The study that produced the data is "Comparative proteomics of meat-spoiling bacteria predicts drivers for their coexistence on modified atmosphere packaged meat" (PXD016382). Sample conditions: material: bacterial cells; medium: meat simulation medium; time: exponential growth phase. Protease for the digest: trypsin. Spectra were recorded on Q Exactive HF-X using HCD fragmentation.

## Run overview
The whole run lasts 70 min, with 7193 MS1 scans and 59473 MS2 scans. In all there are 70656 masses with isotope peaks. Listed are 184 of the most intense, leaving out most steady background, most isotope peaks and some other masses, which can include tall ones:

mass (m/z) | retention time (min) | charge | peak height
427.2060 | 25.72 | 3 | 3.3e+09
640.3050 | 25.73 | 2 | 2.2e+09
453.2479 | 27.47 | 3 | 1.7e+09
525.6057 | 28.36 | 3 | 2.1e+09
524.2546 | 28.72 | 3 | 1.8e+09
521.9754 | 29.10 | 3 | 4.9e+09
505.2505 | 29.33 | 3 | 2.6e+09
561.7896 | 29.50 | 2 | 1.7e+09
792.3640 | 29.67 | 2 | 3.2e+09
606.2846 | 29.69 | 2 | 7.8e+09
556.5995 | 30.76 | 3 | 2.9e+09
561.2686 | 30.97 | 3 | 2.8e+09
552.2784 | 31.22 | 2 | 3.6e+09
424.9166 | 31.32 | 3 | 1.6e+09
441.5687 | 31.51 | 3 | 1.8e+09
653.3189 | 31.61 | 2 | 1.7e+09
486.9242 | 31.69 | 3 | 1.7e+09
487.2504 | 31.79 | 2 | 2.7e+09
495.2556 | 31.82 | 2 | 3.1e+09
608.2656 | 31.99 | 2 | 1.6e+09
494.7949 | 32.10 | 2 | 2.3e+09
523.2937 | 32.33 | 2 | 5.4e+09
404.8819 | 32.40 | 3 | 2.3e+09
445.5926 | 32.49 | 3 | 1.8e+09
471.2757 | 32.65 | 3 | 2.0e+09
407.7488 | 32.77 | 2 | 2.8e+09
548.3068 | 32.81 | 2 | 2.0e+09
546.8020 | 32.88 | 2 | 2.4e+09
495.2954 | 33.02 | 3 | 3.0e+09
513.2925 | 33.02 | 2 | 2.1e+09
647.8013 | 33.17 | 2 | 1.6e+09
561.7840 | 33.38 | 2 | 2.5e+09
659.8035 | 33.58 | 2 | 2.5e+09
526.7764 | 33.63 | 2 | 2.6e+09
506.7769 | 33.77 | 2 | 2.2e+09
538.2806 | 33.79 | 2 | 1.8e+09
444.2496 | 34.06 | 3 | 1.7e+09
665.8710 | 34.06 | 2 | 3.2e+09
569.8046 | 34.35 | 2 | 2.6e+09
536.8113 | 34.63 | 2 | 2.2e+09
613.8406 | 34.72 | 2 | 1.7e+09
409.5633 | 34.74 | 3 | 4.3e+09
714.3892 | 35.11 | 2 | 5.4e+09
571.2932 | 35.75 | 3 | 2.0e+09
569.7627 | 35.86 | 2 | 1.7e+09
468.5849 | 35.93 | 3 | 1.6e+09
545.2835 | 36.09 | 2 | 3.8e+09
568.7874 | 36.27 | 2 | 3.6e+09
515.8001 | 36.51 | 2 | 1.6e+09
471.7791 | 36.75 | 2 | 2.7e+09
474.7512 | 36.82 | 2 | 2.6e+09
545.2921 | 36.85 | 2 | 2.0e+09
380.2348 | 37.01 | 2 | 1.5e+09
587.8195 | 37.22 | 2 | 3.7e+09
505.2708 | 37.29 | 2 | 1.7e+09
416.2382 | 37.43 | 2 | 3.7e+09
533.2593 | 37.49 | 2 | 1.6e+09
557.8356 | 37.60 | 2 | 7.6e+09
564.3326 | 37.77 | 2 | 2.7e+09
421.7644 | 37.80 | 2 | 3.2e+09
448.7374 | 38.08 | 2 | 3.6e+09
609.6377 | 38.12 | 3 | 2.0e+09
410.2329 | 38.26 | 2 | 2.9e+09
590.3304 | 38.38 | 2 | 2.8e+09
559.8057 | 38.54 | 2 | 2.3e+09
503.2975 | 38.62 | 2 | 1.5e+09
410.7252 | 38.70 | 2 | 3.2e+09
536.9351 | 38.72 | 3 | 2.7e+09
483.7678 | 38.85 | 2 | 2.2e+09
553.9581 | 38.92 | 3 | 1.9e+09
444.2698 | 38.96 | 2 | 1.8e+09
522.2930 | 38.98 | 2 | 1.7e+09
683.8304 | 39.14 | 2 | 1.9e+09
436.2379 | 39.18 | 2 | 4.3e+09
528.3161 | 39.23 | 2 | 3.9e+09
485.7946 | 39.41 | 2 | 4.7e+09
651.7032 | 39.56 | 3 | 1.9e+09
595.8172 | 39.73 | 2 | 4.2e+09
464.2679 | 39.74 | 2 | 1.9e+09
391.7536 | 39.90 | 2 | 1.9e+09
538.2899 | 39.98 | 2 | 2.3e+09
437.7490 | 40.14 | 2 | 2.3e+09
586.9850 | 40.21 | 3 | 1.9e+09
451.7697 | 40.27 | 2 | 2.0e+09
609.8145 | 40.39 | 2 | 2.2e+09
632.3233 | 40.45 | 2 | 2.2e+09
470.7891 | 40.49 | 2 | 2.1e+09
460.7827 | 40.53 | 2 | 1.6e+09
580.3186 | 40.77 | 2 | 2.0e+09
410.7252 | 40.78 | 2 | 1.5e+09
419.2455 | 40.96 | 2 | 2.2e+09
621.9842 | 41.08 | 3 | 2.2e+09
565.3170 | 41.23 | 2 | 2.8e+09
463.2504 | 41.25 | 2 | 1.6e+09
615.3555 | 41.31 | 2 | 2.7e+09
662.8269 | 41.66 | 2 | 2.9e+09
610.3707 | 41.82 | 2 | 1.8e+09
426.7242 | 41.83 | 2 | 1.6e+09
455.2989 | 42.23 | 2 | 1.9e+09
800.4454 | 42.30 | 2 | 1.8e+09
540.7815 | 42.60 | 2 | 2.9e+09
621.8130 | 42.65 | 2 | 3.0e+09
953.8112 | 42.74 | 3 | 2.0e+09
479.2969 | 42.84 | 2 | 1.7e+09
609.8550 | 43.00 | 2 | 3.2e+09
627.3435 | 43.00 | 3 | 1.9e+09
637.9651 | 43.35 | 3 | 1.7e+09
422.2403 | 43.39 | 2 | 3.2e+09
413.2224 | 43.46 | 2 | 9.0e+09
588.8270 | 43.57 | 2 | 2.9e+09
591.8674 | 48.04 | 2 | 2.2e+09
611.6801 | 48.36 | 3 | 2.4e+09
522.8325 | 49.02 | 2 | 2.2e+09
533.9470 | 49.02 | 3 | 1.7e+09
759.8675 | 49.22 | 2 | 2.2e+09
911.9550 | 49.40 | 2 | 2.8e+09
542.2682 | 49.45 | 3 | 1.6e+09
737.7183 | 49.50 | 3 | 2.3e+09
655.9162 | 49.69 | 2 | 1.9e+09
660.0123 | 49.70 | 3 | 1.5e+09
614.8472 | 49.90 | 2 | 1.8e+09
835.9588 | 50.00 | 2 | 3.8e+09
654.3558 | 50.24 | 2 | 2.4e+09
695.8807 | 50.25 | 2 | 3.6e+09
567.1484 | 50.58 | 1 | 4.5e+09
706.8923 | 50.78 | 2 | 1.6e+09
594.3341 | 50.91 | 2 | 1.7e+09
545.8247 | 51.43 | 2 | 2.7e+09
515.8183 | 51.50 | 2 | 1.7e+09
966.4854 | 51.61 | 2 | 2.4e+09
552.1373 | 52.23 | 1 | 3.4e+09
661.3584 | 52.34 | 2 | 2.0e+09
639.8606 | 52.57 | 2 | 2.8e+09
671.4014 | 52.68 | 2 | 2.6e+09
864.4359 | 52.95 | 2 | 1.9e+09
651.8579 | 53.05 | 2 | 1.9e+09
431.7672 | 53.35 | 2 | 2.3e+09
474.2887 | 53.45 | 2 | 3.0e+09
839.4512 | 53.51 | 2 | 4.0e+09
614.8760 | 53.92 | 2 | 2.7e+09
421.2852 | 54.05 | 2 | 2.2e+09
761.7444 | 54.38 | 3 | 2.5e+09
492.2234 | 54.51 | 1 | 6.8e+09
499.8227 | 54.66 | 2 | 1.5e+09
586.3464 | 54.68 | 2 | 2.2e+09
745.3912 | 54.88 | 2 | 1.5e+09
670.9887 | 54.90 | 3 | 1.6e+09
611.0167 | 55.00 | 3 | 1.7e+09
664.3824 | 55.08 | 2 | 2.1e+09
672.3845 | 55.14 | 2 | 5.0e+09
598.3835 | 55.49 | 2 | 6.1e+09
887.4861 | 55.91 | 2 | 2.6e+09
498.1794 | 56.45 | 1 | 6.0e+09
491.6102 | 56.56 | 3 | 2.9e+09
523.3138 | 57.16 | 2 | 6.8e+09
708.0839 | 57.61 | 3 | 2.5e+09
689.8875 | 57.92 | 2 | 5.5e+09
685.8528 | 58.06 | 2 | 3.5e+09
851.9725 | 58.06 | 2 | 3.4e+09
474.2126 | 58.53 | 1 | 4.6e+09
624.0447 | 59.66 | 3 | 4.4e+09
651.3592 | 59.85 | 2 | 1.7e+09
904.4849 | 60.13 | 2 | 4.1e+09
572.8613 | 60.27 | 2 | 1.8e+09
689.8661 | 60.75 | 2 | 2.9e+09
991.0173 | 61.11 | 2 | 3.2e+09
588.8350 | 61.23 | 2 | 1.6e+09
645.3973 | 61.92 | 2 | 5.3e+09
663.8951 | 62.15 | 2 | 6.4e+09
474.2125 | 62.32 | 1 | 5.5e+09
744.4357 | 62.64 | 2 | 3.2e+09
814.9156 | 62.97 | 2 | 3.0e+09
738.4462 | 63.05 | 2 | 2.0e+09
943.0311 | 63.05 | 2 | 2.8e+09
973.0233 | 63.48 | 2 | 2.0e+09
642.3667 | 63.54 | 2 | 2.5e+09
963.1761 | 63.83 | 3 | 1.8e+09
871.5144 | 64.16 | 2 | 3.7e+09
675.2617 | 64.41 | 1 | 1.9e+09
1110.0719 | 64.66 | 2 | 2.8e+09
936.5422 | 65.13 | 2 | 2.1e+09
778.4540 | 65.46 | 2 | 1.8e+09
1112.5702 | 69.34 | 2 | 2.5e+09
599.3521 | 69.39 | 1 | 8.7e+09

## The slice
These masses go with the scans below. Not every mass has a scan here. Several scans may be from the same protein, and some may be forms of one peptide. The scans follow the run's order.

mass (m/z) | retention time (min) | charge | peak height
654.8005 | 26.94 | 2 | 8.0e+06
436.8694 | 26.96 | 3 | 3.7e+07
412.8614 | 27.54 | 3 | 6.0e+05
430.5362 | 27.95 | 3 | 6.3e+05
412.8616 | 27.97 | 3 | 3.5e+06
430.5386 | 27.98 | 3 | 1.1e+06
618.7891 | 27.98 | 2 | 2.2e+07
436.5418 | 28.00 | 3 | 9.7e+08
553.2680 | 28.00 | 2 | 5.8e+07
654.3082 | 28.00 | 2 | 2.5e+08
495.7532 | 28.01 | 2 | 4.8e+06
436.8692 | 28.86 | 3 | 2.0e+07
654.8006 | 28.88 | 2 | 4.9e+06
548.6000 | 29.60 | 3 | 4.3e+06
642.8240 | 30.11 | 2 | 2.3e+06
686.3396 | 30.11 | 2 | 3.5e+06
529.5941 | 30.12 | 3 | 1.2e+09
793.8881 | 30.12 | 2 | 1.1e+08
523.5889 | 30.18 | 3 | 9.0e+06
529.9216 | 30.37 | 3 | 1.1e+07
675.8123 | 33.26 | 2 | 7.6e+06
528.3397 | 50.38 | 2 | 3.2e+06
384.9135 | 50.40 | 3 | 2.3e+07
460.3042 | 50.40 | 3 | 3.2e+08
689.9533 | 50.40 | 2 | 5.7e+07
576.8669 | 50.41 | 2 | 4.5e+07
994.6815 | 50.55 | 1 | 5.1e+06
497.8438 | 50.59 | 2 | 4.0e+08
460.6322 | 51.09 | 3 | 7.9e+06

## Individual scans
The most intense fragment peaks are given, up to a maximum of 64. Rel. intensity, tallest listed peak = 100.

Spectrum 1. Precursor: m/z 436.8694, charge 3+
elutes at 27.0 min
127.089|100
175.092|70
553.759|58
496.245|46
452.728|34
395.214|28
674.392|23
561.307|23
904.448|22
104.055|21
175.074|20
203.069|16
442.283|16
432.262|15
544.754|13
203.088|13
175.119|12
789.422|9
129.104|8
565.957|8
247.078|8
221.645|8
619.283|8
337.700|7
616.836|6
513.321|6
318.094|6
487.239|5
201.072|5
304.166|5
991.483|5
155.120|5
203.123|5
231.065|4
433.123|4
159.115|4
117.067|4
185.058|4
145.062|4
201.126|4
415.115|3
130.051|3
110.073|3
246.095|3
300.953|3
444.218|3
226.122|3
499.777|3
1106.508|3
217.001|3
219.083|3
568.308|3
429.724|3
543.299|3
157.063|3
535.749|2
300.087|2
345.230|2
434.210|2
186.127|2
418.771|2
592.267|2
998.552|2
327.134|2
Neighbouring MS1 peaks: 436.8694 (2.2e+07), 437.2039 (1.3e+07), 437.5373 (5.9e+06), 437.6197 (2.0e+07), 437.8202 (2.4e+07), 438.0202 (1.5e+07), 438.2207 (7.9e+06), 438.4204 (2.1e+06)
Hits: {"AMDSN(deam)DIEKER": "99%"}
Assignments:
175.119 y_1
304.166 y_2
432.262 y_3
561.307 y_4
674.392 y_5
337.700 y_5^2+
789.422 y_6
395.214 y_6^2+
904.448 y_7
452.728 y_7^2+
991.483 y_8
496.245 y_8^2+
1106.508 y_9
553.759 y_9^2+
619.283 y_10^2+
203.088 b_2
543.299 y_4-H2O
444.218 y_7-NH3^2+
487.239 y_8-H2O^2+
544.754 y_9-H2O^2+
175.092 a_2
175.074 internal DS-CO
185.058 internal DS-H2O
203.069 internal DS
219.083 internal MD-CO
231.065 internal N(deam)D
247.078 internal MD
433.123 internal DSN(deam)D
104.055 immonium M

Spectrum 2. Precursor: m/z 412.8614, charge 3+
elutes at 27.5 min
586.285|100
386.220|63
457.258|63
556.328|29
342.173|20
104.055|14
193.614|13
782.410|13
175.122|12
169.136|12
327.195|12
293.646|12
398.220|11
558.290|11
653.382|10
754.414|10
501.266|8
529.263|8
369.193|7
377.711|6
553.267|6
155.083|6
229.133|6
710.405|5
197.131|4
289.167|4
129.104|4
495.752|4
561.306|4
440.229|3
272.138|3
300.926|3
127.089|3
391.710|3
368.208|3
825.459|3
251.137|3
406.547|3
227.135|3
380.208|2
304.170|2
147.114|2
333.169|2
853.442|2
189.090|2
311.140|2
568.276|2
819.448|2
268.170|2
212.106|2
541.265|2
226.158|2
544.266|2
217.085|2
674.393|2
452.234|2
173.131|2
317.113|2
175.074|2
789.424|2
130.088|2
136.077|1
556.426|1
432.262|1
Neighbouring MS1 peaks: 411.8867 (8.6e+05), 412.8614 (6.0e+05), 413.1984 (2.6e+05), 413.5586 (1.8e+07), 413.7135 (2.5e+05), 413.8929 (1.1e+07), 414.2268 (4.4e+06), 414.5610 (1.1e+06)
Compared with scan 1, this peptide measures about 72.02 Da lighter. The peaks in common include scan 1's y_1, y_3, y_4, y_5 and y_6.
Hits: {"MDSNDIEKER": "90%"}
Assignments:
175.122 y_1
432.262 y_3
561.306 y_4
674.393 y_5
789.424 y_6
452.234 y_7^2+
495.752 y_8^2+
553.267 y_9^2+
544.266 y_9-H2O^2+
104.055 immonium M

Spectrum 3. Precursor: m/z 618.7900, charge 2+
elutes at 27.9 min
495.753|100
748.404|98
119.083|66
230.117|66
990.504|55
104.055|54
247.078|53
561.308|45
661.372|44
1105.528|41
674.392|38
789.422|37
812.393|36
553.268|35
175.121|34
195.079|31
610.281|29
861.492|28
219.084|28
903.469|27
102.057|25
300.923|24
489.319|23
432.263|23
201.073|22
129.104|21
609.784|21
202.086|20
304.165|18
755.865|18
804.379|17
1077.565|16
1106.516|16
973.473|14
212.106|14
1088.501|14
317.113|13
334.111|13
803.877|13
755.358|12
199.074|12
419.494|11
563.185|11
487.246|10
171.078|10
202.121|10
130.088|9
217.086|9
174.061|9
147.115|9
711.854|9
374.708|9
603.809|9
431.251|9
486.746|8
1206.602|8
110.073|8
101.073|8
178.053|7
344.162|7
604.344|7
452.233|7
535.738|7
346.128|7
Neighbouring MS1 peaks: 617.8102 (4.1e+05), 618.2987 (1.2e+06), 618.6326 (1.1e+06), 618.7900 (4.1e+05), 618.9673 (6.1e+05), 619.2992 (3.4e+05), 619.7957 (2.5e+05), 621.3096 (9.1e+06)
Same neutral mass as scan 2, in a different charge state and at about the same time. The peaks in common include that scan's y_1, y_3, y_4, y_5, y_6, y_7^2+, y_8^2+ and y_9^2+.
Hits: {"MDSNDIEKER": "99%"}
Assignments:
175.121 y_1
304.165 y_2
432.263 y_3
561.308 y_4
674.392 y_5
789.422 y_6
903.469 y_7
452.233 y_7^2+
990.504 y_8
495.753 y_8^2+
1105.528 y_9
553.268 y_9^2+
247.078 b_2
334.111 b_3
563.185 b_5
973.473 y_8-NH3
486.746 y_8-H2O^2+
1088.501 y_9-NH3
219.084 a_2
609.784 precursor-H2O^2+
610.281 precursor-NH3^2+
202.086 internal SN
317.113 internal DSN
102.057 immonium E
104.055 immonium M
487.246 y_8-H2O^2+ M+1

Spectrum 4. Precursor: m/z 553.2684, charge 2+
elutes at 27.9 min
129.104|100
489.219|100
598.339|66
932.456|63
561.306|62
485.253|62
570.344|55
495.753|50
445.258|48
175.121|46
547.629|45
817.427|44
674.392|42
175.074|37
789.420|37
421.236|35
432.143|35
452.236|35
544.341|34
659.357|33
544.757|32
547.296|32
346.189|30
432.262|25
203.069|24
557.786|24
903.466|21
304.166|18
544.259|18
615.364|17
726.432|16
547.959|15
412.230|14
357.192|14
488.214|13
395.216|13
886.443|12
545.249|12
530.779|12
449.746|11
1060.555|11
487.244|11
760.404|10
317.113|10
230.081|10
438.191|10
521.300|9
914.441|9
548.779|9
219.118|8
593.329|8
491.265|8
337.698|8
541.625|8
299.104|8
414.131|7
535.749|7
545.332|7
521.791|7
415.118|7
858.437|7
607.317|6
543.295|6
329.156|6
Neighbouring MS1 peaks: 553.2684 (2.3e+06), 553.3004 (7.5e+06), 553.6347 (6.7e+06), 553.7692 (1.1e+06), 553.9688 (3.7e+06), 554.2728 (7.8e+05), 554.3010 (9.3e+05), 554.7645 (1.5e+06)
Relative to scan 2, the neutral mass is about 131.04 Da lighter. Recurring here: scan 2's y_1, y_3, y_4, y_5, y_6, y_7^2+ and y_8^2+.
Hits: {"DSNDIEKER": "99%"}
Assignments:
175.121 y_1
304.166 y_2
432.262 y_3
561.306 y_4
674.392 y_5
337.698 y_5^2+
789.420 y_6
395.216 y_6^2+
903.466 y_7
452.236 y_7^2+
495.753 y_8^2+
203.069 b_2
317.113 b_3
432.143 b_4
543.295 y_4-H2O
886.443 y_7-NH3
487.244 y_8-NH3^2+
299.104 b_3-H2O
414.131 b_4-H2O
415.118 b_4-NH3
175.074 a_2
544.259 precursor-H2O^2+
544.757 precursor-NH3^2+

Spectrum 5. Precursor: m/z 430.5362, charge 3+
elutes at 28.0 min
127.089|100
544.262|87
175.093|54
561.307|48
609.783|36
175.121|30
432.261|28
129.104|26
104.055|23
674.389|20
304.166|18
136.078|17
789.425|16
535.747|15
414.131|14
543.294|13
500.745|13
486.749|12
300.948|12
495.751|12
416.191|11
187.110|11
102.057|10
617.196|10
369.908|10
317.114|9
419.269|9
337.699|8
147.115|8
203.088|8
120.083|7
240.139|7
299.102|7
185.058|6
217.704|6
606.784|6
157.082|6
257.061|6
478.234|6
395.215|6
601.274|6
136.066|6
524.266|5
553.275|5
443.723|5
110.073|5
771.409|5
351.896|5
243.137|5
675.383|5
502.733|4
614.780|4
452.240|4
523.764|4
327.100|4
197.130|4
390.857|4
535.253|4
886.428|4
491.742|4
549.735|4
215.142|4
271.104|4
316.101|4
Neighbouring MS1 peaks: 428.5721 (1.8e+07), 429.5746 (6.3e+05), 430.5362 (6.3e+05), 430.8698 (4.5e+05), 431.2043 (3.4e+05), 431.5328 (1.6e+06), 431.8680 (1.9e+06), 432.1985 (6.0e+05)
Relative to scan 1, this peptide measures about 19.00 Da lighter. The peaks in common include that scan's y_1, y_2, y_3, y_4, y_5, y_5^2+, y_6 and y_6^2+. Shifted by that mass, divided by the ion's charge: that scan's y_8^2+ to 486.749, y_9^2+ to 544.262, y_10^2+ to 609.783.
Hits: {"AMDS(-h2o)NDIEKER": "55%", "AMD(-h2o)SNDIEKER": "35%"}
The doubt is over which residue is modified.
Assignments for the leading candidate:
175.121 y_1
304.166 y_2
432.261 y_3
561.307 y_4
674.389 y_5
337.699 y_5^2+
789.425 y_6
395.215 y_6^2+
452.240 y_7^2+
486.749 y_8^2+
544.262 y_9^2+
609.783 y_10^2+
203.088 b_2
543.294 y_4-H2O
771.409 y_6-H2O
886.428 y_7-NH3
443.723 y_7-NH3^2+
478.234 y_8-NH3^2+
535.253 y_9-H2O^2+
535.747 y_9-NH3^2+
601.274 y_10-NH3^2+
549.735 b_10-NH3^2+
175.093 a_2
185.058 internal DS(-h2o)
215.142 internal IE-CO
243.137 internal IE
299.102 internal DS(-h2o)N
316.101 internal MDS(-h2o)
414.131 internal DS(-h2o)ND
102.057 immonium E
104.055 immonium M

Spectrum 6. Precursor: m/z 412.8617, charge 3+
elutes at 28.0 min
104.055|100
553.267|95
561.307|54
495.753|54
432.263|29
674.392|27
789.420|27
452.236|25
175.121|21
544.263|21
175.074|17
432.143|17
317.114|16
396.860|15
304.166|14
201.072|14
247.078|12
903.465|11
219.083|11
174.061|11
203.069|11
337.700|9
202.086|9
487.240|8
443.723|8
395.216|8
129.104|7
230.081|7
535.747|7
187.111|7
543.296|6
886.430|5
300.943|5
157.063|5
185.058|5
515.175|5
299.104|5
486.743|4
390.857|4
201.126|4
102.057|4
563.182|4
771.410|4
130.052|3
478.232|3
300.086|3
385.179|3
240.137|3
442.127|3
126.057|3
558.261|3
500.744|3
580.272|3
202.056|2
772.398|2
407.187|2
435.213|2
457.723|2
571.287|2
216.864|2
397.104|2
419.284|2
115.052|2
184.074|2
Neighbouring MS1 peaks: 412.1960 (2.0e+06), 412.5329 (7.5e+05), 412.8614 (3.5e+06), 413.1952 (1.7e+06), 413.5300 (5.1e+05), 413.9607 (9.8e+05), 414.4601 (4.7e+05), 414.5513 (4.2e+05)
The same precursor as scan 2 and at about the same time. Recurring here: that scan's y_1, y_3, y_4, y_5, y_6, y_7^2+, y_8^2+ and y_9^2+.
Hits: {"MDSNDIEKER": "99%"}
Assignments:
175.121 y_1
304.166 y_2
432.263 y_3
561.307 y_4
674.392 y_5
337.700 y_5^2+
789.420 y_6
395.216 y_6^2+
903.465 y_7
452.236 y_7^2+
495.753 y_8^2+
553.267 y_9^2+
247.078 b_2
563.182 b_5
543.296 y_4-H2O
771.410 y_6-H2O
772.398 y_6-NH3
886.430 y_7-NH3
443.723 y_7-NH3^2+
486.743 y_8-H2O^2+
487.240 y_8-NH3^2+
544.263 y_9-H2O^2+
219.083 a_2
407.187 precursor-NH3^3+
175.074 internal DS-CO
184.074 internal SN-H2O
185.058 internal DS-H2O
202.086 internal SN
203.069 internal DS
230.081 internal ND
299.104 internal DSN-H2O
317.114 internal DSN
432.143 internal DSND
102.057 immonium E
104.055 immonium M

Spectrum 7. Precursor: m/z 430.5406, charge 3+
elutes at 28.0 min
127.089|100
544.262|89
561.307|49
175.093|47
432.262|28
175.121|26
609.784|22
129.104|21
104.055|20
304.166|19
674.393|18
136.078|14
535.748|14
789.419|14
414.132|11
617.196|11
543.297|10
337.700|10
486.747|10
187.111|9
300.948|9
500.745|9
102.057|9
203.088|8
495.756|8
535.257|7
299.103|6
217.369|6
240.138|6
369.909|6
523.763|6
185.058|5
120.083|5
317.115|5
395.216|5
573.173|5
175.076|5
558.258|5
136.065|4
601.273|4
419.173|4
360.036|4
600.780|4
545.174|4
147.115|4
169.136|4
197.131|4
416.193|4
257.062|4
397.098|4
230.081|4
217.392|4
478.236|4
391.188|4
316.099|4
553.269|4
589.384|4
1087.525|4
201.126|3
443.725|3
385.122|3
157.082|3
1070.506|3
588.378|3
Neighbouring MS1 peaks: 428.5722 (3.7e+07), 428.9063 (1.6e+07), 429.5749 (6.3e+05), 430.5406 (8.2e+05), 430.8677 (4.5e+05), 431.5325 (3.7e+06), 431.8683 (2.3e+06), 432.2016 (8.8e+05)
Hits: {"AMDS(-h2o)NDIEKER": "50%", "AMD(-h2o)SNDIEKER": "40%"}
The doubt is over which residue is modified.
Assignments for the leading candidate:
175.121 y_1
304.166 y_2
432.262 y_3
561.307 y_4
674.393 y_5
337.700 y_5^2+
789.419 y_6
395.216 y_6^2+
486.747 y_8^2+
1087.525 y_9
544.262 y_9^2+
609.784 y_10^2+
203.088 b_2
543.297 y_4-H2O
443.725 y_7-NH3^2+
478.236 y_8-NH3^2+
535.257 y_9-H2O^2+
535.748 y_9-NH3^2+
600.780 y_10-H2O^2+
601.273 y_10-NH3^2+
175.093 a_2
185.058 internal DS(-h2o)
230.081 internal ND
299.103 internal DS(-h2o)N
316.099 internal MDS(-h2o)
414.132 internal DS(-h2o)ND
102.057 immonium E
104.055 immonium M

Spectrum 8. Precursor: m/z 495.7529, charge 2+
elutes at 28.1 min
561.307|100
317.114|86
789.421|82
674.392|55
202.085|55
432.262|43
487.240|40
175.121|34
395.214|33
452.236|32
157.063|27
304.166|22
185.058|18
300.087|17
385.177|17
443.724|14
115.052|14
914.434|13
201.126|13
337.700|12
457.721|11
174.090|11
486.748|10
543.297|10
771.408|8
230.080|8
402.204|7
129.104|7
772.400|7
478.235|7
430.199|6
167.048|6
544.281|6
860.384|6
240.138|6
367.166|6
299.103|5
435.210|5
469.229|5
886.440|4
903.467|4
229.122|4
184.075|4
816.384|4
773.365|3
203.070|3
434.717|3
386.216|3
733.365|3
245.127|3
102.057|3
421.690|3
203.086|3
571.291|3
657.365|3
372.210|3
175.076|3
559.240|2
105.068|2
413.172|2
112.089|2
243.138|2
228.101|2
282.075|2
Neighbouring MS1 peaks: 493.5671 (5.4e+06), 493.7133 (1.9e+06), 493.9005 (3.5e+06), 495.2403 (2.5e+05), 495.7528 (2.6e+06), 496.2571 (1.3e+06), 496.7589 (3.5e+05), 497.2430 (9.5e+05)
Relative to scan 4, this peptide measures about 115.03 Da lighter. The two peak together, so the shorter may have broken off the longer in the ion source. Shared peaks include scan 4's y_3, y_4, y_5, y_5^2+, y_6, y_6^2+, y_7 and y_7^2+. Moved by the same mass: that scan's b_3 to 202.085 (b_2 here), b_4 to 317.114 (b_3 here).
Hits: {"SNDIEKER": "99%"}
Assignments:
175.121 y_1
304.166 y_2
432.262 y_3
561.307 y_4
674.392 y_5
337.700 y_5^2+
789.421 y_6
395.214 y_6^2+
903.467 y_7
452.236 y_7^2+
202.085 b_2
317.114 b_3
430.199 b_4
559.240 b_5
816.384 b_7
543.297 y_4-H2O
544.281 y_4-NH3
657.365 y_5-NH3
771.408 y_6-H2O
772.400 y_6-NH3
886.440 y_7-NH3
443.724 y_7-NH3^2+
184.075 b_2-H2O
185.058 b_2-NH3
299.103 b_3-H2O
300.087 b_3-NH3
413.172 b_4-NH3
174.090 a_2
402.204 a_4
486.748 precursor-H2O^2+
487.240 precursor-NH3^2+
201.126 internal DI-CO
229.122 internal DI
230.080 internal ND
243.138 internal IE
102.057 immonium E
112.089 immonium R-NH3
203.086 b_2 M+1

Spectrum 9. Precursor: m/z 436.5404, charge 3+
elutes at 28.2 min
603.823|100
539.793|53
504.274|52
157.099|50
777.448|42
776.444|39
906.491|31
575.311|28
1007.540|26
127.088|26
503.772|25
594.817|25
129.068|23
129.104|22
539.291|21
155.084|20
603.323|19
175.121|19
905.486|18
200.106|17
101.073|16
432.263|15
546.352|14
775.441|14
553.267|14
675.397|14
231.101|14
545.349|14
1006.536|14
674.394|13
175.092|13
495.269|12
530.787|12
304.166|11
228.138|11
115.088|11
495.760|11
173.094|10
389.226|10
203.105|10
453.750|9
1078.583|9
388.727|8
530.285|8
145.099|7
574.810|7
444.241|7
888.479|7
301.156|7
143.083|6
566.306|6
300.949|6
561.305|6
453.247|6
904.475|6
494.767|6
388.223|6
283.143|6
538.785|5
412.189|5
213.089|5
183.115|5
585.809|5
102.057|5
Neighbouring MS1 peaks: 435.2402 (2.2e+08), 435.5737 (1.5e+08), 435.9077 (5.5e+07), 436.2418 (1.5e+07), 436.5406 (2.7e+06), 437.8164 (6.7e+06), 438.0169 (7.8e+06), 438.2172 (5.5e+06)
Against scan 1, this peptide measures about 0.99 Da lighter. The peaks in common include scan 1's y_1, y_2, y_3, y_4 and y_5. Moved by the same mass, divided by the ion's charge: scan 1's y_9^2+ to 553.267.
Hits: {"AMDSNDIEKER": "90%"}
Assignments:
175.121 y_1
304.166 y_2
432.263 y_3
561.305 y_4
674.394 y_5
553.267 y_9^2+
175.092 a_2
102.057 immonium E

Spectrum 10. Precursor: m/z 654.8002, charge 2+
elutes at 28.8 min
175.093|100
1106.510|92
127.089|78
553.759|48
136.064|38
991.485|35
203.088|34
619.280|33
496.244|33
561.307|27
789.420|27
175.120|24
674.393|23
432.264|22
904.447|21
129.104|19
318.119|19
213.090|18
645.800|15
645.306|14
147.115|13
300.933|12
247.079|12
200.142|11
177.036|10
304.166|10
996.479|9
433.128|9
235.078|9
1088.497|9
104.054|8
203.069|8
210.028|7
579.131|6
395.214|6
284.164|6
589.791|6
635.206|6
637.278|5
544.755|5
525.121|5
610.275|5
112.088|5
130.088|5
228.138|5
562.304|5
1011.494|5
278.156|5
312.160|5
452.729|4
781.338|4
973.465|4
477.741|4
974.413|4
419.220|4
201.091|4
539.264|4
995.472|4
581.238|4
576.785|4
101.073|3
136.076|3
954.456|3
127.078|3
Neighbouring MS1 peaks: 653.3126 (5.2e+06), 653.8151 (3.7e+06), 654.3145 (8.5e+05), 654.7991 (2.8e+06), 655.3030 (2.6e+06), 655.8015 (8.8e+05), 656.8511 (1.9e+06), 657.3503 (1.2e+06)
The same neutral mass as scan 1, at another charge, but 2 min later. Shared peaks include that scan's y_6^2+, y_7, y_7^2+, y_8, y_8^2+, y_9, y_9^2+ and y_10^2+.
Hits: {"AMDSN(deam)DIEKER": "99%"}
Assignments:
175.120 y_1
304.166 y_2
432.264 y_3
561.307 y_4
674.393 y_5
789.420 y_6
395.214 y_6^2+
904.447 y_7
452.729 y_7^2+
991.485 y_8
496.244 y_8^2+
1106.510 y_9
553.759 y_9^2+
619.280 y_10^2+
203.088 b_2
318.119 b_3
635.206 b_6
973.465 y_8-H2O
1088.497 y_9-H2O
544.755 y_9-H2O^2+
610.275 y_10-H2O^2+
175.093 a_2
645.800 precursor-H2O^2+
203.069 internal DS
247.079 internal MD
433.128 internal DSN(deam)D
104.054 immonium M
112.088 immonium R-NH3

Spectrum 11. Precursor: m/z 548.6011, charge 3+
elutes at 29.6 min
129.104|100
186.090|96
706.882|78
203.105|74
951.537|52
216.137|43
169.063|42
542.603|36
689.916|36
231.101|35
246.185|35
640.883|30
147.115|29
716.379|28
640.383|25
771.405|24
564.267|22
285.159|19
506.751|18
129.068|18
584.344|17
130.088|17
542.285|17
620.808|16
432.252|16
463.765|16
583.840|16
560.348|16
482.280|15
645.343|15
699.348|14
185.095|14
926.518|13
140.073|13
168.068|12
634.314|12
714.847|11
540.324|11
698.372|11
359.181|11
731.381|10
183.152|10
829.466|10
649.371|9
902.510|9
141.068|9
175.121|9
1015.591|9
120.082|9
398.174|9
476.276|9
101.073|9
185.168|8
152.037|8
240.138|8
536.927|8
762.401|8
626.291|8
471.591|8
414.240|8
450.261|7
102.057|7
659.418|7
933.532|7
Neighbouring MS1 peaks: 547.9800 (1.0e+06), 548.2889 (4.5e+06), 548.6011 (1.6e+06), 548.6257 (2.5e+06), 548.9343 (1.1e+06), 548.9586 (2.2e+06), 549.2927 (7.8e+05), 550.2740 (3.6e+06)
Hits: {"QSSTLDSH(cam)NELAER": "40%"}
Assignments:
175.121 y_1
731.381 y_6
506.751 y_8^2+
564.267 y_9^2+
620.808 y_10^2+
714.847 y_12^2+
626.291 b_11-H2O^2+
101.073 a_1
102.057 immonium E

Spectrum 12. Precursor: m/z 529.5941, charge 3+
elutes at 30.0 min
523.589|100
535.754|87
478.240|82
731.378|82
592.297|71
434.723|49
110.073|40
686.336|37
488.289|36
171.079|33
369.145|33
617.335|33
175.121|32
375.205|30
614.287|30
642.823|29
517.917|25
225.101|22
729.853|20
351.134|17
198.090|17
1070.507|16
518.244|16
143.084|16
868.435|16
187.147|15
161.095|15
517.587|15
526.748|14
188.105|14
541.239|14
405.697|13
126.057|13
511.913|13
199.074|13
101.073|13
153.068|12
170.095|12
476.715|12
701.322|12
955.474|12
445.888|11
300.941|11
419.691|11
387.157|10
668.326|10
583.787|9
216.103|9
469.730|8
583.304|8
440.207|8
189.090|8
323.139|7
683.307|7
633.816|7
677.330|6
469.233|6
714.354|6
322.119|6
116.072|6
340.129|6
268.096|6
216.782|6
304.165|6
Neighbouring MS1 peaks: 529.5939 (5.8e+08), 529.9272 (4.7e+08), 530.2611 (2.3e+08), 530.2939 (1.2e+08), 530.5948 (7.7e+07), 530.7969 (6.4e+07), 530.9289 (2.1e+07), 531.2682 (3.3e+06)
Hits: {"QSSTLDSHNELAER": "99%"}
Assignments:
175.121 y_1
304.165 y_2
375.205 y_3
188.105 y_3^2+
488.289 y_4
617.335 y_5
731.378 y_6
868.435 y_7
434.723 y_7^2+
955.474 y_8
478.240 y_8^2+
1070.507 y_9
535.754 y_9^2+
592.297 y_10^2+
642.823 y_11^2+
686.336 y_12^2+
729.853 y_13^2+
216.103 b_2
714.354 y_6-NH3
469.233 y_8-H2O^2+
469.730 y_8-NH3^2+
526.748 y_9-H2O^2+
583.787 y_10-NH3^2+
633.816 y_11-H2O^2+
677.330 y_12-H2O^2+
198.090 b_2-H2O
199.074 b_2-NH3
387.157 b_4-NH3
614.287 b_6-H2O
701.322 b_7-H2O
419.691 b_8-H2O^2+
476.715 b_9-H2O^2+
541.239 b_10-H2O^2+
101.073 a_1
523.589 precursor-H2O^3+
161.095 internal ST-CO
171.079 internal ST-H2O
189.090 internal ST
225.101 internal SH
322.119 internal DSH-H2O
340.129 internal DSH
110.073 immonium H

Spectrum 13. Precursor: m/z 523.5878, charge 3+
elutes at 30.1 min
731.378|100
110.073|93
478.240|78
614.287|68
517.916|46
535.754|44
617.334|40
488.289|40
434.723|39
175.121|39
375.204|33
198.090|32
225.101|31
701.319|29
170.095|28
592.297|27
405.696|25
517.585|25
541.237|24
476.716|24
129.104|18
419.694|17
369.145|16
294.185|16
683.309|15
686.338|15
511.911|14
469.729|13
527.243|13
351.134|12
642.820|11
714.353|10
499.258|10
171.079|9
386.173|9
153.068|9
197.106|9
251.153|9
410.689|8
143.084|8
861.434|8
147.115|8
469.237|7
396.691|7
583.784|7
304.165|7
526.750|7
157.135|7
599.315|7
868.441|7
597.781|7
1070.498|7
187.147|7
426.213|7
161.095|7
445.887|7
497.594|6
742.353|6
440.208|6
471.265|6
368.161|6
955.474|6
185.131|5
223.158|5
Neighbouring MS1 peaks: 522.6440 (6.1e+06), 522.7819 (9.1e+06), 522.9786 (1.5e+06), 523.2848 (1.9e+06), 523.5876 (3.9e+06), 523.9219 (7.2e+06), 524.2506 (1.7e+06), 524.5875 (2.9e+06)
Compared with scan 12, the neutral mass is about 18.02 Da lighter. Recurring here: that scan's y_7^2+, y_8, y_8^2+, y_9, y_9^2+, y_10^2+, y_11^2+ and y_12^2+. Moved by the same mass: that scan's b_2 to 198.090.
Hits: {"QS(-h2o)STLDSHNELAER": "80%", "QSS(-h2o)TLDSHNELAER": "5%"}
The doubt is over which residue is modified.
Assignments for the leading candidate:
175.121 y_1
304.165 y_2
375.204 y_3
488.289 y_4
617.334 y_5
731.378 y_6
868.441 y_7
434.723 y_7^2+
955.474 y_8
478.240 y_8^2+
1070.498 y_9
535.754 y_9^2+
592.297 y_10^2+
642.820 y_11^2+
686.338 y_12^2+
198.090 b_2
386.173 b_4
499.258 b_5
614.287 b_6
701.319 b_7
419.694 b_8^2+
476.716 b_9^2+
541.237 b_10^2+
597.781 b_11^2+
471.265 y_4-NH3
714.353 y_6-NH3
426.213 y_7-NH3^2+
469.237 y_8-H2O^2+
469.729 y_8-NH3^2+
526.750 y_9-H2O^2+
527.243 y_9-NH3^2+
583.784 y_10-NH3^2+
368.161 b_4-H2O
369.145 b_4-NH3
683.309 b_7-H2O
410.689 b_8-H2O^2+
170.095 a_2
517.585 precursor-H2O^3+
517.916 precursor-NH3^3+
157.135 internal LA-CO
185.131 internal LA
197.106 internal SH-CO
225.101 internal SH
110.073 immonium H

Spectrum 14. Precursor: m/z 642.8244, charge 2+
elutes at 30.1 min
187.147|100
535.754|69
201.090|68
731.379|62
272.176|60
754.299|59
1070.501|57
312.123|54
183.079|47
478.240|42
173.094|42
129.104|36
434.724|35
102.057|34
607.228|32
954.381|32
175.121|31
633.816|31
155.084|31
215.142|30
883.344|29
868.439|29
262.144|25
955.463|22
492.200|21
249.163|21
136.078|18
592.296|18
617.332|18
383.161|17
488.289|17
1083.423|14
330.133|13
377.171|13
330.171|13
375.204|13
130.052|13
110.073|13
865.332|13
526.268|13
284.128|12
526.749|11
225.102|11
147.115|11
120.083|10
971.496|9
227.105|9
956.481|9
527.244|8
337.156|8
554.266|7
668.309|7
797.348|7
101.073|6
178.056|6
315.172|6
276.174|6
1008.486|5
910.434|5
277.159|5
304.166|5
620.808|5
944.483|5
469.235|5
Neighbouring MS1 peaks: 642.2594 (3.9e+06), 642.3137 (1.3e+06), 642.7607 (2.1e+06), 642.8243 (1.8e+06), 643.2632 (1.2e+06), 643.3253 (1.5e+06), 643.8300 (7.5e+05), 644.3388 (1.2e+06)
Against scan 12, the neutral mass is about 302.13 Da lighter. The two peak together, so the shorter may have broken off the longer in the ion source. Shared peaks include scan 12's y_6, y_7, y_7^2+, y_8, y_8^2+, y_9, y_9^2+ and y_10^2+.
Hits: {"TLDSHNELAER": "99%"}
Assignments:
175.121 y_1
304.166 y_2
375.204 y_3
488.289 y_4
617.332 y_5
731.379 y_6
868.439 y_7
434.724 y_7^2+
955.463 y_8
478.240 y_8^2+
1070.501 y_9
535.754 y_9^2+
592.296 y_10^2+
215.142 b_2
330.171 b_3
554.266 b_5
668.309 b_6
797.348 b_7
910.434 b_8
469.235 y_8-H2O^2+
526.749 y_9-H2O^2+
527.244 y_9-NH3^2+
187.147 a_2
526.268 a_5
633.816 precursor-H2O^2+
173.094 internal AE-CO
183.079 internal AE-H2O
201.090 internal AE
225.102 internal SH
102.057 immonium E
110.073 immonium H

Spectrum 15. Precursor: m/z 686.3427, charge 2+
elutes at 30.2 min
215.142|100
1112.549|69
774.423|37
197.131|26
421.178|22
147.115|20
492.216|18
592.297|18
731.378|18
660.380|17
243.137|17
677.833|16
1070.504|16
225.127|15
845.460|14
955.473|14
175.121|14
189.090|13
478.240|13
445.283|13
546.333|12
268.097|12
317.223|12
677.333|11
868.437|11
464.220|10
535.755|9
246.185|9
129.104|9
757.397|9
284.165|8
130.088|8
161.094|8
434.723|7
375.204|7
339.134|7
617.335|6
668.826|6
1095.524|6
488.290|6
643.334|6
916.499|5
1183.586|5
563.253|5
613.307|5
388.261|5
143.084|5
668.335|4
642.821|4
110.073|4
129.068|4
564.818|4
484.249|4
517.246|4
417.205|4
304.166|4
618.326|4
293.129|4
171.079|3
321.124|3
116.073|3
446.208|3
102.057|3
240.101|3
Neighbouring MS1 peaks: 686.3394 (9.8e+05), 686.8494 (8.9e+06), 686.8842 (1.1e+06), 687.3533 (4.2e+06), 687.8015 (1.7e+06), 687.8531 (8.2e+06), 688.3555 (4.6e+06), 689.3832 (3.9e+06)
Against scan 14, the neutral mass is about 87.04 Da heavier. The two peak together, so the shorter may have broken off the longer in the ion source. Recurring here: that scan's y_6, y_7, y_7^2+, y_8, y_8^2+, y_9, y_9^2+ and y_10^2+. Shifted by that mass: scan 14's b_3 to 417.205 (b_4 here).
Hits: {"STLDSHNELAER": "99%"}
Assignments:
175.121 y_1
304.166 y_2
375.204 y_3
488.290 y_4
617.335 y_5
731.378 y_6
868.437 y_7
434.723 y_7^2+
955.473 y_8
478.240 y_8^2+
1070.504 y_9
535.755 y_9^2+
1183.586 y_10
592.297 y_10^2+
642.821 y_11^2+
189.090 b_2
417.205 b_4
171.079 b_2-H2O
284.165 b_3-H2O
161.094 a_2
677.333 precursor-H2O^2+
102.057 immonium E
110.073 immonium H
677.833 precursor-H2O^2+ M+1

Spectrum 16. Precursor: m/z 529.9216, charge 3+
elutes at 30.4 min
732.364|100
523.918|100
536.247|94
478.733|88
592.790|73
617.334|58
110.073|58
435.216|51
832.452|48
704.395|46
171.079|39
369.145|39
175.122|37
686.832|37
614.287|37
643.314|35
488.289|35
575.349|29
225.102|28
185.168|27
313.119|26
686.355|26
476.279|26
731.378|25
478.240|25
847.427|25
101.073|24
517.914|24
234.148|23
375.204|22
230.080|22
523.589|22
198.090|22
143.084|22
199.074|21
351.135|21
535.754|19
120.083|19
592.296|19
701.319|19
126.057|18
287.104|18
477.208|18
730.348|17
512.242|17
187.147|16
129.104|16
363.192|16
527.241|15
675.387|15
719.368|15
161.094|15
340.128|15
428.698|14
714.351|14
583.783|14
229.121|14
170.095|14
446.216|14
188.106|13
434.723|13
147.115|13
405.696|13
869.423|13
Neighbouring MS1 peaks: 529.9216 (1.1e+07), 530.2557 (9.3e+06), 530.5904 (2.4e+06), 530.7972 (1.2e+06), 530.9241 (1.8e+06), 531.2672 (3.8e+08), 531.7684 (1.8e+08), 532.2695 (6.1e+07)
Against scan 12, the neutral mass is about 0.98 Da heavier. Recurring here: that scan's y_1, y_3, y_3^2+, y_4 and y_5. Shifted by that mass, divided by the ion's charge: that scan's y_6 to 732.364, y_7 to 869.423, y_7^2+ to 435.216, y_8^2+ to 478.733, y_9^2+ to 536.247.
Hits: {"QSSTLDSHN(deam)ELAER": "98%"}
Assignments:
175.122 y_1
375.204 y_3
188.106 y_3^2+
488.289 y_4
617.334 y_5
732.364 y_6
869.423 y_7
435.216 y_7^2+
478.733 y_8^2+
536.247 y_9^2+
592.790 y_10^2+
643.314 y_11^2+
686.832 y_12^2+
730.348 y_13^2+
428.698 b_8^2+
714.351 y_6-H2O
527.241 y_9-H2O^2+
583.783 y_10-H2O^2+
198.090 b_2-H2O
199.074 b_2-NH3
614.287 b_6-H2O
701.319 b_7-H2O
477.208 b_9-H2O^2+
101.073 a_1
523.918 precursor-H2O^3+
225.102 internal SH
229.121 internal LD
340.128 internal DSH
110.073 immonium H

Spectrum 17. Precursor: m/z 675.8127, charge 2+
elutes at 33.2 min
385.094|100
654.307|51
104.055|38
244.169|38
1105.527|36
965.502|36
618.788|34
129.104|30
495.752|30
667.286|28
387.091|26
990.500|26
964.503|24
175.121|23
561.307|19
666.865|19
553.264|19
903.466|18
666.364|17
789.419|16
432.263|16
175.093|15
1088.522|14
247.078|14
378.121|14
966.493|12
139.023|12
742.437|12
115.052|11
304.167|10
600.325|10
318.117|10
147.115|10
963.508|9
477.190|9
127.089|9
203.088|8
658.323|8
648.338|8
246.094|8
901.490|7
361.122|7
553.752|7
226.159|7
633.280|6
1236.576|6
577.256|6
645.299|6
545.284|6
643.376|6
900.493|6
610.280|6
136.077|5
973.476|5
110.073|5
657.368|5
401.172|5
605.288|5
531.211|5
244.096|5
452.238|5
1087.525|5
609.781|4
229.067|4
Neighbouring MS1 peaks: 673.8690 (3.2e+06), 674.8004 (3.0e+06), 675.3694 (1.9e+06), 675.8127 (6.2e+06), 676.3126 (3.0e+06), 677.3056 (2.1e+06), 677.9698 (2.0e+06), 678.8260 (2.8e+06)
Against scan 9, this peptide measures about 43.01 Da heavier. The peaks in common include scan 9's y_1, y_2, y_3, y_4 and y_9^2+.
Hits: {"(carb)-AMDSNDIEKER": "75%"}
Assignments:
175.121 y_1
304.167 y_2
432.263 y_3
561.307 y_4
789.419 y_6
903.466 y_7
452.238 y_7^2+
990.500 y_8
495.752 y_8^2+
1105.527 y_9
553.264 y_9^2+
1236.576 y_10
618.788 y_10^2+
115.052 b_1
246.094 b_2
361.122 b_3
657.368 y_5-NH3
973.476 y_8-NH3
1087.525 y_9-H2O
609.781 y_10-H2O^2+
610.280 y_10-NH3^2+
104.055 immonium M

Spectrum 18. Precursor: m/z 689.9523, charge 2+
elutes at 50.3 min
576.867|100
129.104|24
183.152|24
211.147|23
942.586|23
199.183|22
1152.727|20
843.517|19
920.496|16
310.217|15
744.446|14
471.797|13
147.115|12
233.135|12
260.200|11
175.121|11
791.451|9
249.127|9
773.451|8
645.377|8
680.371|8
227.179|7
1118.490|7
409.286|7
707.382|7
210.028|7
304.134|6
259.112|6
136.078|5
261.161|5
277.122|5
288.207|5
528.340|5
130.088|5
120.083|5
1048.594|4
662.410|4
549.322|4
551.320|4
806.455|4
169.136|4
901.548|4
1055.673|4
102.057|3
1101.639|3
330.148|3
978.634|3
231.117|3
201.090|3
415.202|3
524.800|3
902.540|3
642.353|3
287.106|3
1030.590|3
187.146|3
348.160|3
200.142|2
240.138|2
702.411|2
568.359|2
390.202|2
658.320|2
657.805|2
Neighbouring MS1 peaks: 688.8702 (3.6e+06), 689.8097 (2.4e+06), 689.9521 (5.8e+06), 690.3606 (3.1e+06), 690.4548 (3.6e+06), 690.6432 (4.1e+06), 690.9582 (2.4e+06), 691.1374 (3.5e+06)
Hits: {"LIPIVVVNKIDR": "98%"}
Assignments:
175.121 y_1
645.377 y_5
744.446 y_6
843.517 y_7
942.586 y_8
471.797 y_8^2+
1055.673 y_9
528.340 y_9^2+
1152.727 y_10
576.867 y_10^2+
227.179 b_2
568.359 y_10-NH3^2+
199.183 a_2
183.152 internal IP-CO
211.147 internal IP
310.217 internal PIV
409.286 internal PIVV

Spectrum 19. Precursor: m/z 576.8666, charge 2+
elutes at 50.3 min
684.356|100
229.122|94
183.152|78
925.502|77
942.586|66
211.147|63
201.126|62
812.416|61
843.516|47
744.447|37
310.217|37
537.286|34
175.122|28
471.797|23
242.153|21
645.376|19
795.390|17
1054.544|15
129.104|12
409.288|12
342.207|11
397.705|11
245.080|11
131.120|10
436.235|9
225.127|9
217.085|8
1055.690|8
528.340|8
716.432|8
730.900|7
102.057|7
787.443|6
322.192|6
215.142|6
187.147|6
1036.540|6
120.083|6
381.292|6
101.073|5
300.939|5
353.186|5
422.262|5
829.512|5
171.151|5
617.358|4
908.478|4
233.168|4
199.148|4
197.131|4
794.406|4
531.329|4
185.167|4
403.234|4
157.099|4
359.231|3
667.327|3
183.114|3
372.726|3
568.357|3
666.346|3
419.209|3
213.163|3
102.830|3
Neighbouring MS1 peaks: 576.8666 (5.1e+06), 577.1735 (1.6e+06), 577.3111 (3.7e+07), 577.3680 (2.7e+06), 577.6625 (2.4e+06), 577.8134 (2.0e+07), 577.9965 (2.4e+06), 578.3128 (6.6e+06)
Against scan 18, the neutral mass is about 226.17 Da lighter. The two peak together, so the shorter may have broken off the longer in the ion source. The peaks in common include that scan's y_1, y_5, y_6, y_7, y_8, y_8^2+ and y_9^2+.
Hits: {"PIVVVNKIDR": "99%"}
Assignments:
175.122 y_1
403.234 y_3
531.329 y_4
645.376 y_5
744.447 y_6
372.726 y_6^2+
843.516 y_7
422.262 y_7^2+
942.586 y_8
471.797 y_8^2+
528.340 y_9^2+
211.147 b_2
310.217 b_3
409.288 b_4
183.152 a_2
381.292 a_4
568.357 precursor-NH3^2+

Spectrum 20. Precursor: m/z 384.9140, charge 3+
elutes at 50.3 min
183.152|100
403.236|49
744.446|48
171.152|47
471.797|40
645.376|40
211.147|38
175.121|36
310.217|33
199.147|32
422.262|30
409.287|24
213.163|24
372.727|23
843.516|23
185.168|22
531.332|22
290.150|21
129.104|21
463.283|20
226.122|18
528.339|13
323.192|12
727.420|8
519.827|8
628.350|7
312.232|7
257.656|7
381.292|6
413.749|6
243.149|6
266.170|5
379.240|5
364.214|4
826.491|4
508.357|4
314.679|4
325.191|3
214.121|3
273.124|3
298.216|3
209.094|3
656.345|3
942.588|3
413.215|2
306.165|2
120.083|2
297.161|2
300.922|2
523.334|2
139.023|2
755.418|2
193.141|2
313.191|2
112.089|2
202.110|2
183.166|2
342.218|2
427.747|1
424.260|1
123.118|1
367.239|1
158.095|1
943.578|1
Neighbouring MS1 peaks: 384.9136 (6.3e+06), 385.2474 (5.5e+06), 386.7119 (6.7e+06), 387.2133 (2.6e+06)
Same neutral mass as scan 19, in a different charge state and at about the same time. The peaks in common include that scan's y_5, y_6, y_6^2+, y_7, y_7^2+, y_8, y_8^2+ and y_9^2+.
Hits: {"PIVVVNKIDR": "99%"}
Assignments:
175.121 y_1
290.150 y_2
403.236 y_3
531.332 y_4
266.170 y_4^2+
645.376 y_5
323.192 y_5^2+
744.446 y_6
372.727 y_6^2+
843.516 y_7
422.262 y_7^2+
942.588 y_8
471.797 y_8^2+
528.339 y_9^2+
211.147 b_2
310.217 b_3
409.287 b_4
508.357 b_5
158.095 y_1-NH3
273.124 y_2-NH3
257.656 y_4-NH3^2+
628.350 y_5-NH3
314.679 y_5-NH3^2+
727.420 y_6-NH3
364.214 y_6-NH3^2+
826.491 y_7-NH3
413.749 y_7-NH3^2+
463.283 y_8-NH3^2+
519.827 y_9-NH3^2+
367.239 b_7-NH3^2+
183.152 a_2
381.292 a_4
379.240 precursor-NH3^3+
171.152 internal VV-CO
185.168 internal IV-CO
199.147 internal VV
213.163 internal IV
214.121 internal VN
243.149 internal NK
298.216 internal VVV
312.232 internal IVV
313.191 internal VVN
342.218 internal VNK
112.089 immonium R-NH3

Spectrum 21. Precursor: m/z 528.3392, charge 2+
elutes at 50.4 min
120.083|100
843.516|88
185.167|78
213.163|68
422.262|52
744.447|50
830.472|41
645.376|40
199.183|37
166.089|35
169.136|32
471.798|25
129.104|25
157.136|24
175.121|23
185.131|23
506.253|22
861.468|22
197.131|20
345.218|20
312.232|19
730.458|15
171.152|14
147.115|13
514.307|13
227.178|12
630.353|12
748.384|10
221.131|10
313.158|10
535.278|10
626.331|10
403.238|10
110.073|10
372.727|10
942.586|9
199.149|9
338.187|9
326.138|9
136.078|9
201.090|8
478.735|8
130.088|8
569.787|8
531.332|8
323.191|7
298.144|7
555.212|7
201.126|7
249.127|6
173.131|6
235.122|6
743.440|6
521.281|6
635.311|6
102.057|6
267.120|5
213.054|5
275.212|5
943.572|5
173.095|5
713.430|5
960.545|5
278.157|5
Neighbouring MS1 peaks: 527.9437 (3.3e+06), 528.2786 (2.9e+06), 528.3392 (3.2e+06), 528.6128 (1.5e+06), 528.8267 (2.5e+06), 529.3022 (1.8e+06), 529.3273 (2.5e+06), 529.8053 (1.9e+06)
Relative to scan 19, this peptide measures about 97.05 Da lighter. The two peak together, so the shorter may have broken off the longer in the ion source. Shared peaks include scan 19's y_4, y_5, y_6, y_6^2+, y_7, y_7^2+, y_8 and y_8^2+. Shifted by that mass: scan 19's b_3 to 213.163 (b_2 here), b_4 to 312.232 (b_3 here).
Hits: {"IVVVNKIDR": "99%"}
Assignments:
175.121 y_1
403.238 y_3
531.332 y_4
645.376 y_5
323.191 y_5^2+
744.447 y_6
372.727 y_6^2+
843.516 y_7
422.262 y_7^2+
942.586 y_8
471.798 y_8^2+
213.163 b_2
312.232 b_3
514.307 y_4-NH3
185.167 a_2
171.152 internal VV-CO
199.149 internal VV

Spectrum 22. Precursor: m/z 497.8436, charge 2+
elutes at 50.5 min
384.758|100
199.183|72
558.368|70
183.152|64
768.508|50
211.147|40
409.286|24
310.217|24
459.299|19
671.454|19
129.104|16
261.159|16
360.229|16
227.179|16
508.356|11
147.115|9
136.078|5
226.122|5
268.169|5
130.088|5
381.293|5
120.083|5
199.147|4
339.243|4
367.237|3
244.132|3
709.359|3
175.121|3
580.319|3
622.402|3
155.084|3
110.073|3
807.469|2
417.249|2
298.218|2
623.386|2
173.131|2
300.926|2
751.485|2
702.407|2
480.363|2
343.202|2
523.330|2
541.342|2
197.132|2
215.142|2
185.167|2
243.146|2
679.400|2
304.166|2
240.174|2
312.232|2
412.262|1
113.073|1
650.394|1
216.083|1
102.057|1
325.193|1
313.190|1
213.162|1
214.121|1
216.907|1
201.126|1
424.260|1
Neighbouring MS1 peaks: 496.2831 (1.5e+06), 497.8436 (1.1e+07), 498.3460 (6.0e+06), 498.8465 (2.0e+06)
Against scan 18, the neutral mass is about 384.22 Da lighter. Shared peaks include that scan's b_2. Moved by the same mass: scan 18's y_5 to 261.159 (y_2 here), y_6 to 360.229 (y_3 here), y_7 to 459.299 (y_4 here), y_8 to 558.368 (y_5 here), y_9 to 671.454 (y_6 here).
Hits: {"LIPIVVVNK": "99%"}
Assignments:
147.115 y_1
261.159 y_2
360.229 y_3
459.299 y_4
558.368 y_5
671.454 y_6
768.508 y_7
384.758 y_7^2+
227.179 b_2
129.104 y_1-H2O
130.088 y_1-NH3
243.146 y_2-H2O
244.132 y_2-NH3
343.202 y_3-NH3
541.342 y_5-NH3
751.485 y_7-NH3
199.183 a_2
183.152 internal IP-CO
185.167 internal IV-CO
199.147 internal VV
211.147 internal IP
213.162 internal IV
214.121 internal VN
298.218 internal VVV
310.217 internal PIV
312.232 internal IVV
313.190 internal VVN
409.286 internal PIVV
412.262 internal VVVN
508.356 internal PIVVV
622.402 internal PIVVVN

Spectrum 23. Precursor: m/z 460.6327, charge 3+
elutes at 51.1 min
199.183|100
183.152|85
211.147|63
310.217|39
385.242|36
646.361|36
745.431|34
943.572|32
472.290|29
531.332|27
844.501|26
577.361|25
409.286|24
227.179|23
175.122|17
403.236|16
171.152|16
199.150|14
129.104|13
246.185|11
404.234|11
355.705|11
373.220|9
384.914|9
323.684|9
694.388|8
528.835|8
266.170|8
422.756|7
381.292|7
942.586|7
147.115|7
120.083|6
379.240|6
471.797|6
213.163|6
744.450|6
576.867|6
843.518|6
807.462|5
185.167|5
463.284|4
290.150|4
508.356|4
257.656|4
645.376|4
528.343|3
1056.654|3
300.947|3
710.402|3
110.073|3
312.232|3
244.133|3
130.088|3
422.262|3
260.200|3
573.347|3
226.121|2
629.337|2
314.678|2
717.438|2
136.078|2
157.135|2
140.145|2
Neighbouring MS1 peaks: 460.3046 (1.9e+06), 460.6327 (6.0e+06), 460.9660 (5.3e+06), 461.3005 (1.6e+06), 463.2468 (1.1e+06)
Against scan 18, the neutral mass is about 0.99 Da heavier. The peaks in common include scan 18's b_2 and y_1. Moved by the same mass, divided by the ion's charge: that scan's y_5 to 646.361, y_6 to 745.431, y_7 to 844.501, y_8 to 943.572, y_8^2+ to 472.290.
Hits: {"LIPIVVVN(deam)KIDR": "99%"}
Assignments:
175.122 y_1
290.150 y_2
403.236 y_3
531.332 y_4
266.170 y_4^2+
646.361 y_5
323.684 y_5^2+
745.431 y_6
373.220 y_6^2+
844.501 y_7
422.756 y_7^2+
943.572 y_8
472.290 y_8^2+
1056.654 y_9
528.835 y_9^2+
577.361 y_10^2+
385.242 y_10^3+
227.179 b_2
257.656 y_4-NH3^2+
629.337 y_5-NH3
314.678 y_5-H2O^2+
463.284 y_8-H2O^2+
199.183 a_2
183.152 internal IP-CO
185.167 internal IV-CO
211.147 internal IP
213.163 internal IV
244.133 internal N(deam)K
310.217 internal PIV
312.232 internal IVV
409.286 internal PIVV
508.356 internal PIVVV

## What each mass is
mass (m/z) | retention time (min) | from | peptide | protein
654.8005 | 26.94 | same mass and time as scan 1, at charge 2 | AMDSN(deam)DIEKER | typA
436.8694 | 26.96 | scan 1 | AMDSN(deam)DIEKER | typA
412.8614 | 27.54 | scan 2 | MDSNDIEKER | typA
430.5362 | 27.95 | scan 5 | AMDS(-h2o)NDIEKER (site uncertain) | typA
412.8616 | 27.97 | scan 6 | MDSNDIEKER | typA
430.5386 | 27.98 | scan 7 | AMDS(-h2o)NDIEKER (site uncertain) | typA
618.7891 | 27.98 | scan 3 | MDSNDIEKER | typA
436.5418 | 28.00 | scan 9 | AMDSNDIEKER | typA
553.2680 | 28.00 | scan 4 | DSNDIEKER | typA
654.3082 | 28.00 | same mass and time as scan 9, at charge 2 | AMDSNDIEKER | typA
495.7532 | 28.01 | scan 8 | SNDIEKER | typA
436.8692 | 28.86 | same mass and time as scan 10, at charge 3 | AMDSN(deam)DIEKER | typA
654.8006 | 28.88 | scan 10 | AMDSN(deam)DIEKER | typA
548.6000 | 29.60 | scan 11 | QSSTLDSH(cam)NELAER (only a guess) | typA, if the peptide is right
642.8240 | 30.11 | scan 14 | TLDSHNELAER | typA
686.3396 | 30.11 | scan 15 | STLDSHNELAER | typA
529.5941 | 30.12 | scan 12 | QSSTLDSHNELAER | typA
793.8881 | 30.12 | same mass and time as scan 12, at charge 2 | QSSTLDSHNELAER | typA
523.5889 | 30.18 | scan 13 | QS(-h2o)STLDSHNELAER (site uncertain) | typA
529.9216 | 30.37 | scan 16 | QSSTLDSHN(deam)ELAER | typA
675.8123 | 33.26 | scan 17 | (carb)-AMDSNDIEKER (uncertain) | typA, if the peptide is right
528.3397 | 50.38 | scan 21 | IVVVNKIDR | typA
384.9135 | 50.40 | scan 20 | PIVVVNKIDR | typA
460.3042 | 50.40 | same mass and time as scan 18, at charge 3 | LIPIVVVNKIDR | typA
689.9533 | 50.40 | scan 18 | LIPIVVVNKIDR | typA
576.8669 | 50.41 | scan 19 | PIVVVNKIDR | typA
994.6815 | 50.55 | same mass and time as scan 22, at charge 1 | LIPIVVVNK | typA
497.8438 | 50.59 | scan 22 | LIPIVVVNK | typA
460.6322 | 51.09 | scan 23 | LIPIVVVN(deam)KIDR | typA

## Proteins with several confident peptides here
- Scans 1, 2, 3, 4, 5, 6, 7, 8, 9, 10, 12, 13, 14, 15, 16, 18, 19, 20, 21, 22 and 23: 11 peptides of Large ribosomal subunit assembly factor BipA (typA, A0A2R8A0V0). These scans cover residues 30-54 and 123-134 of its 614 residues. Scans 11 and 17 may belong here too.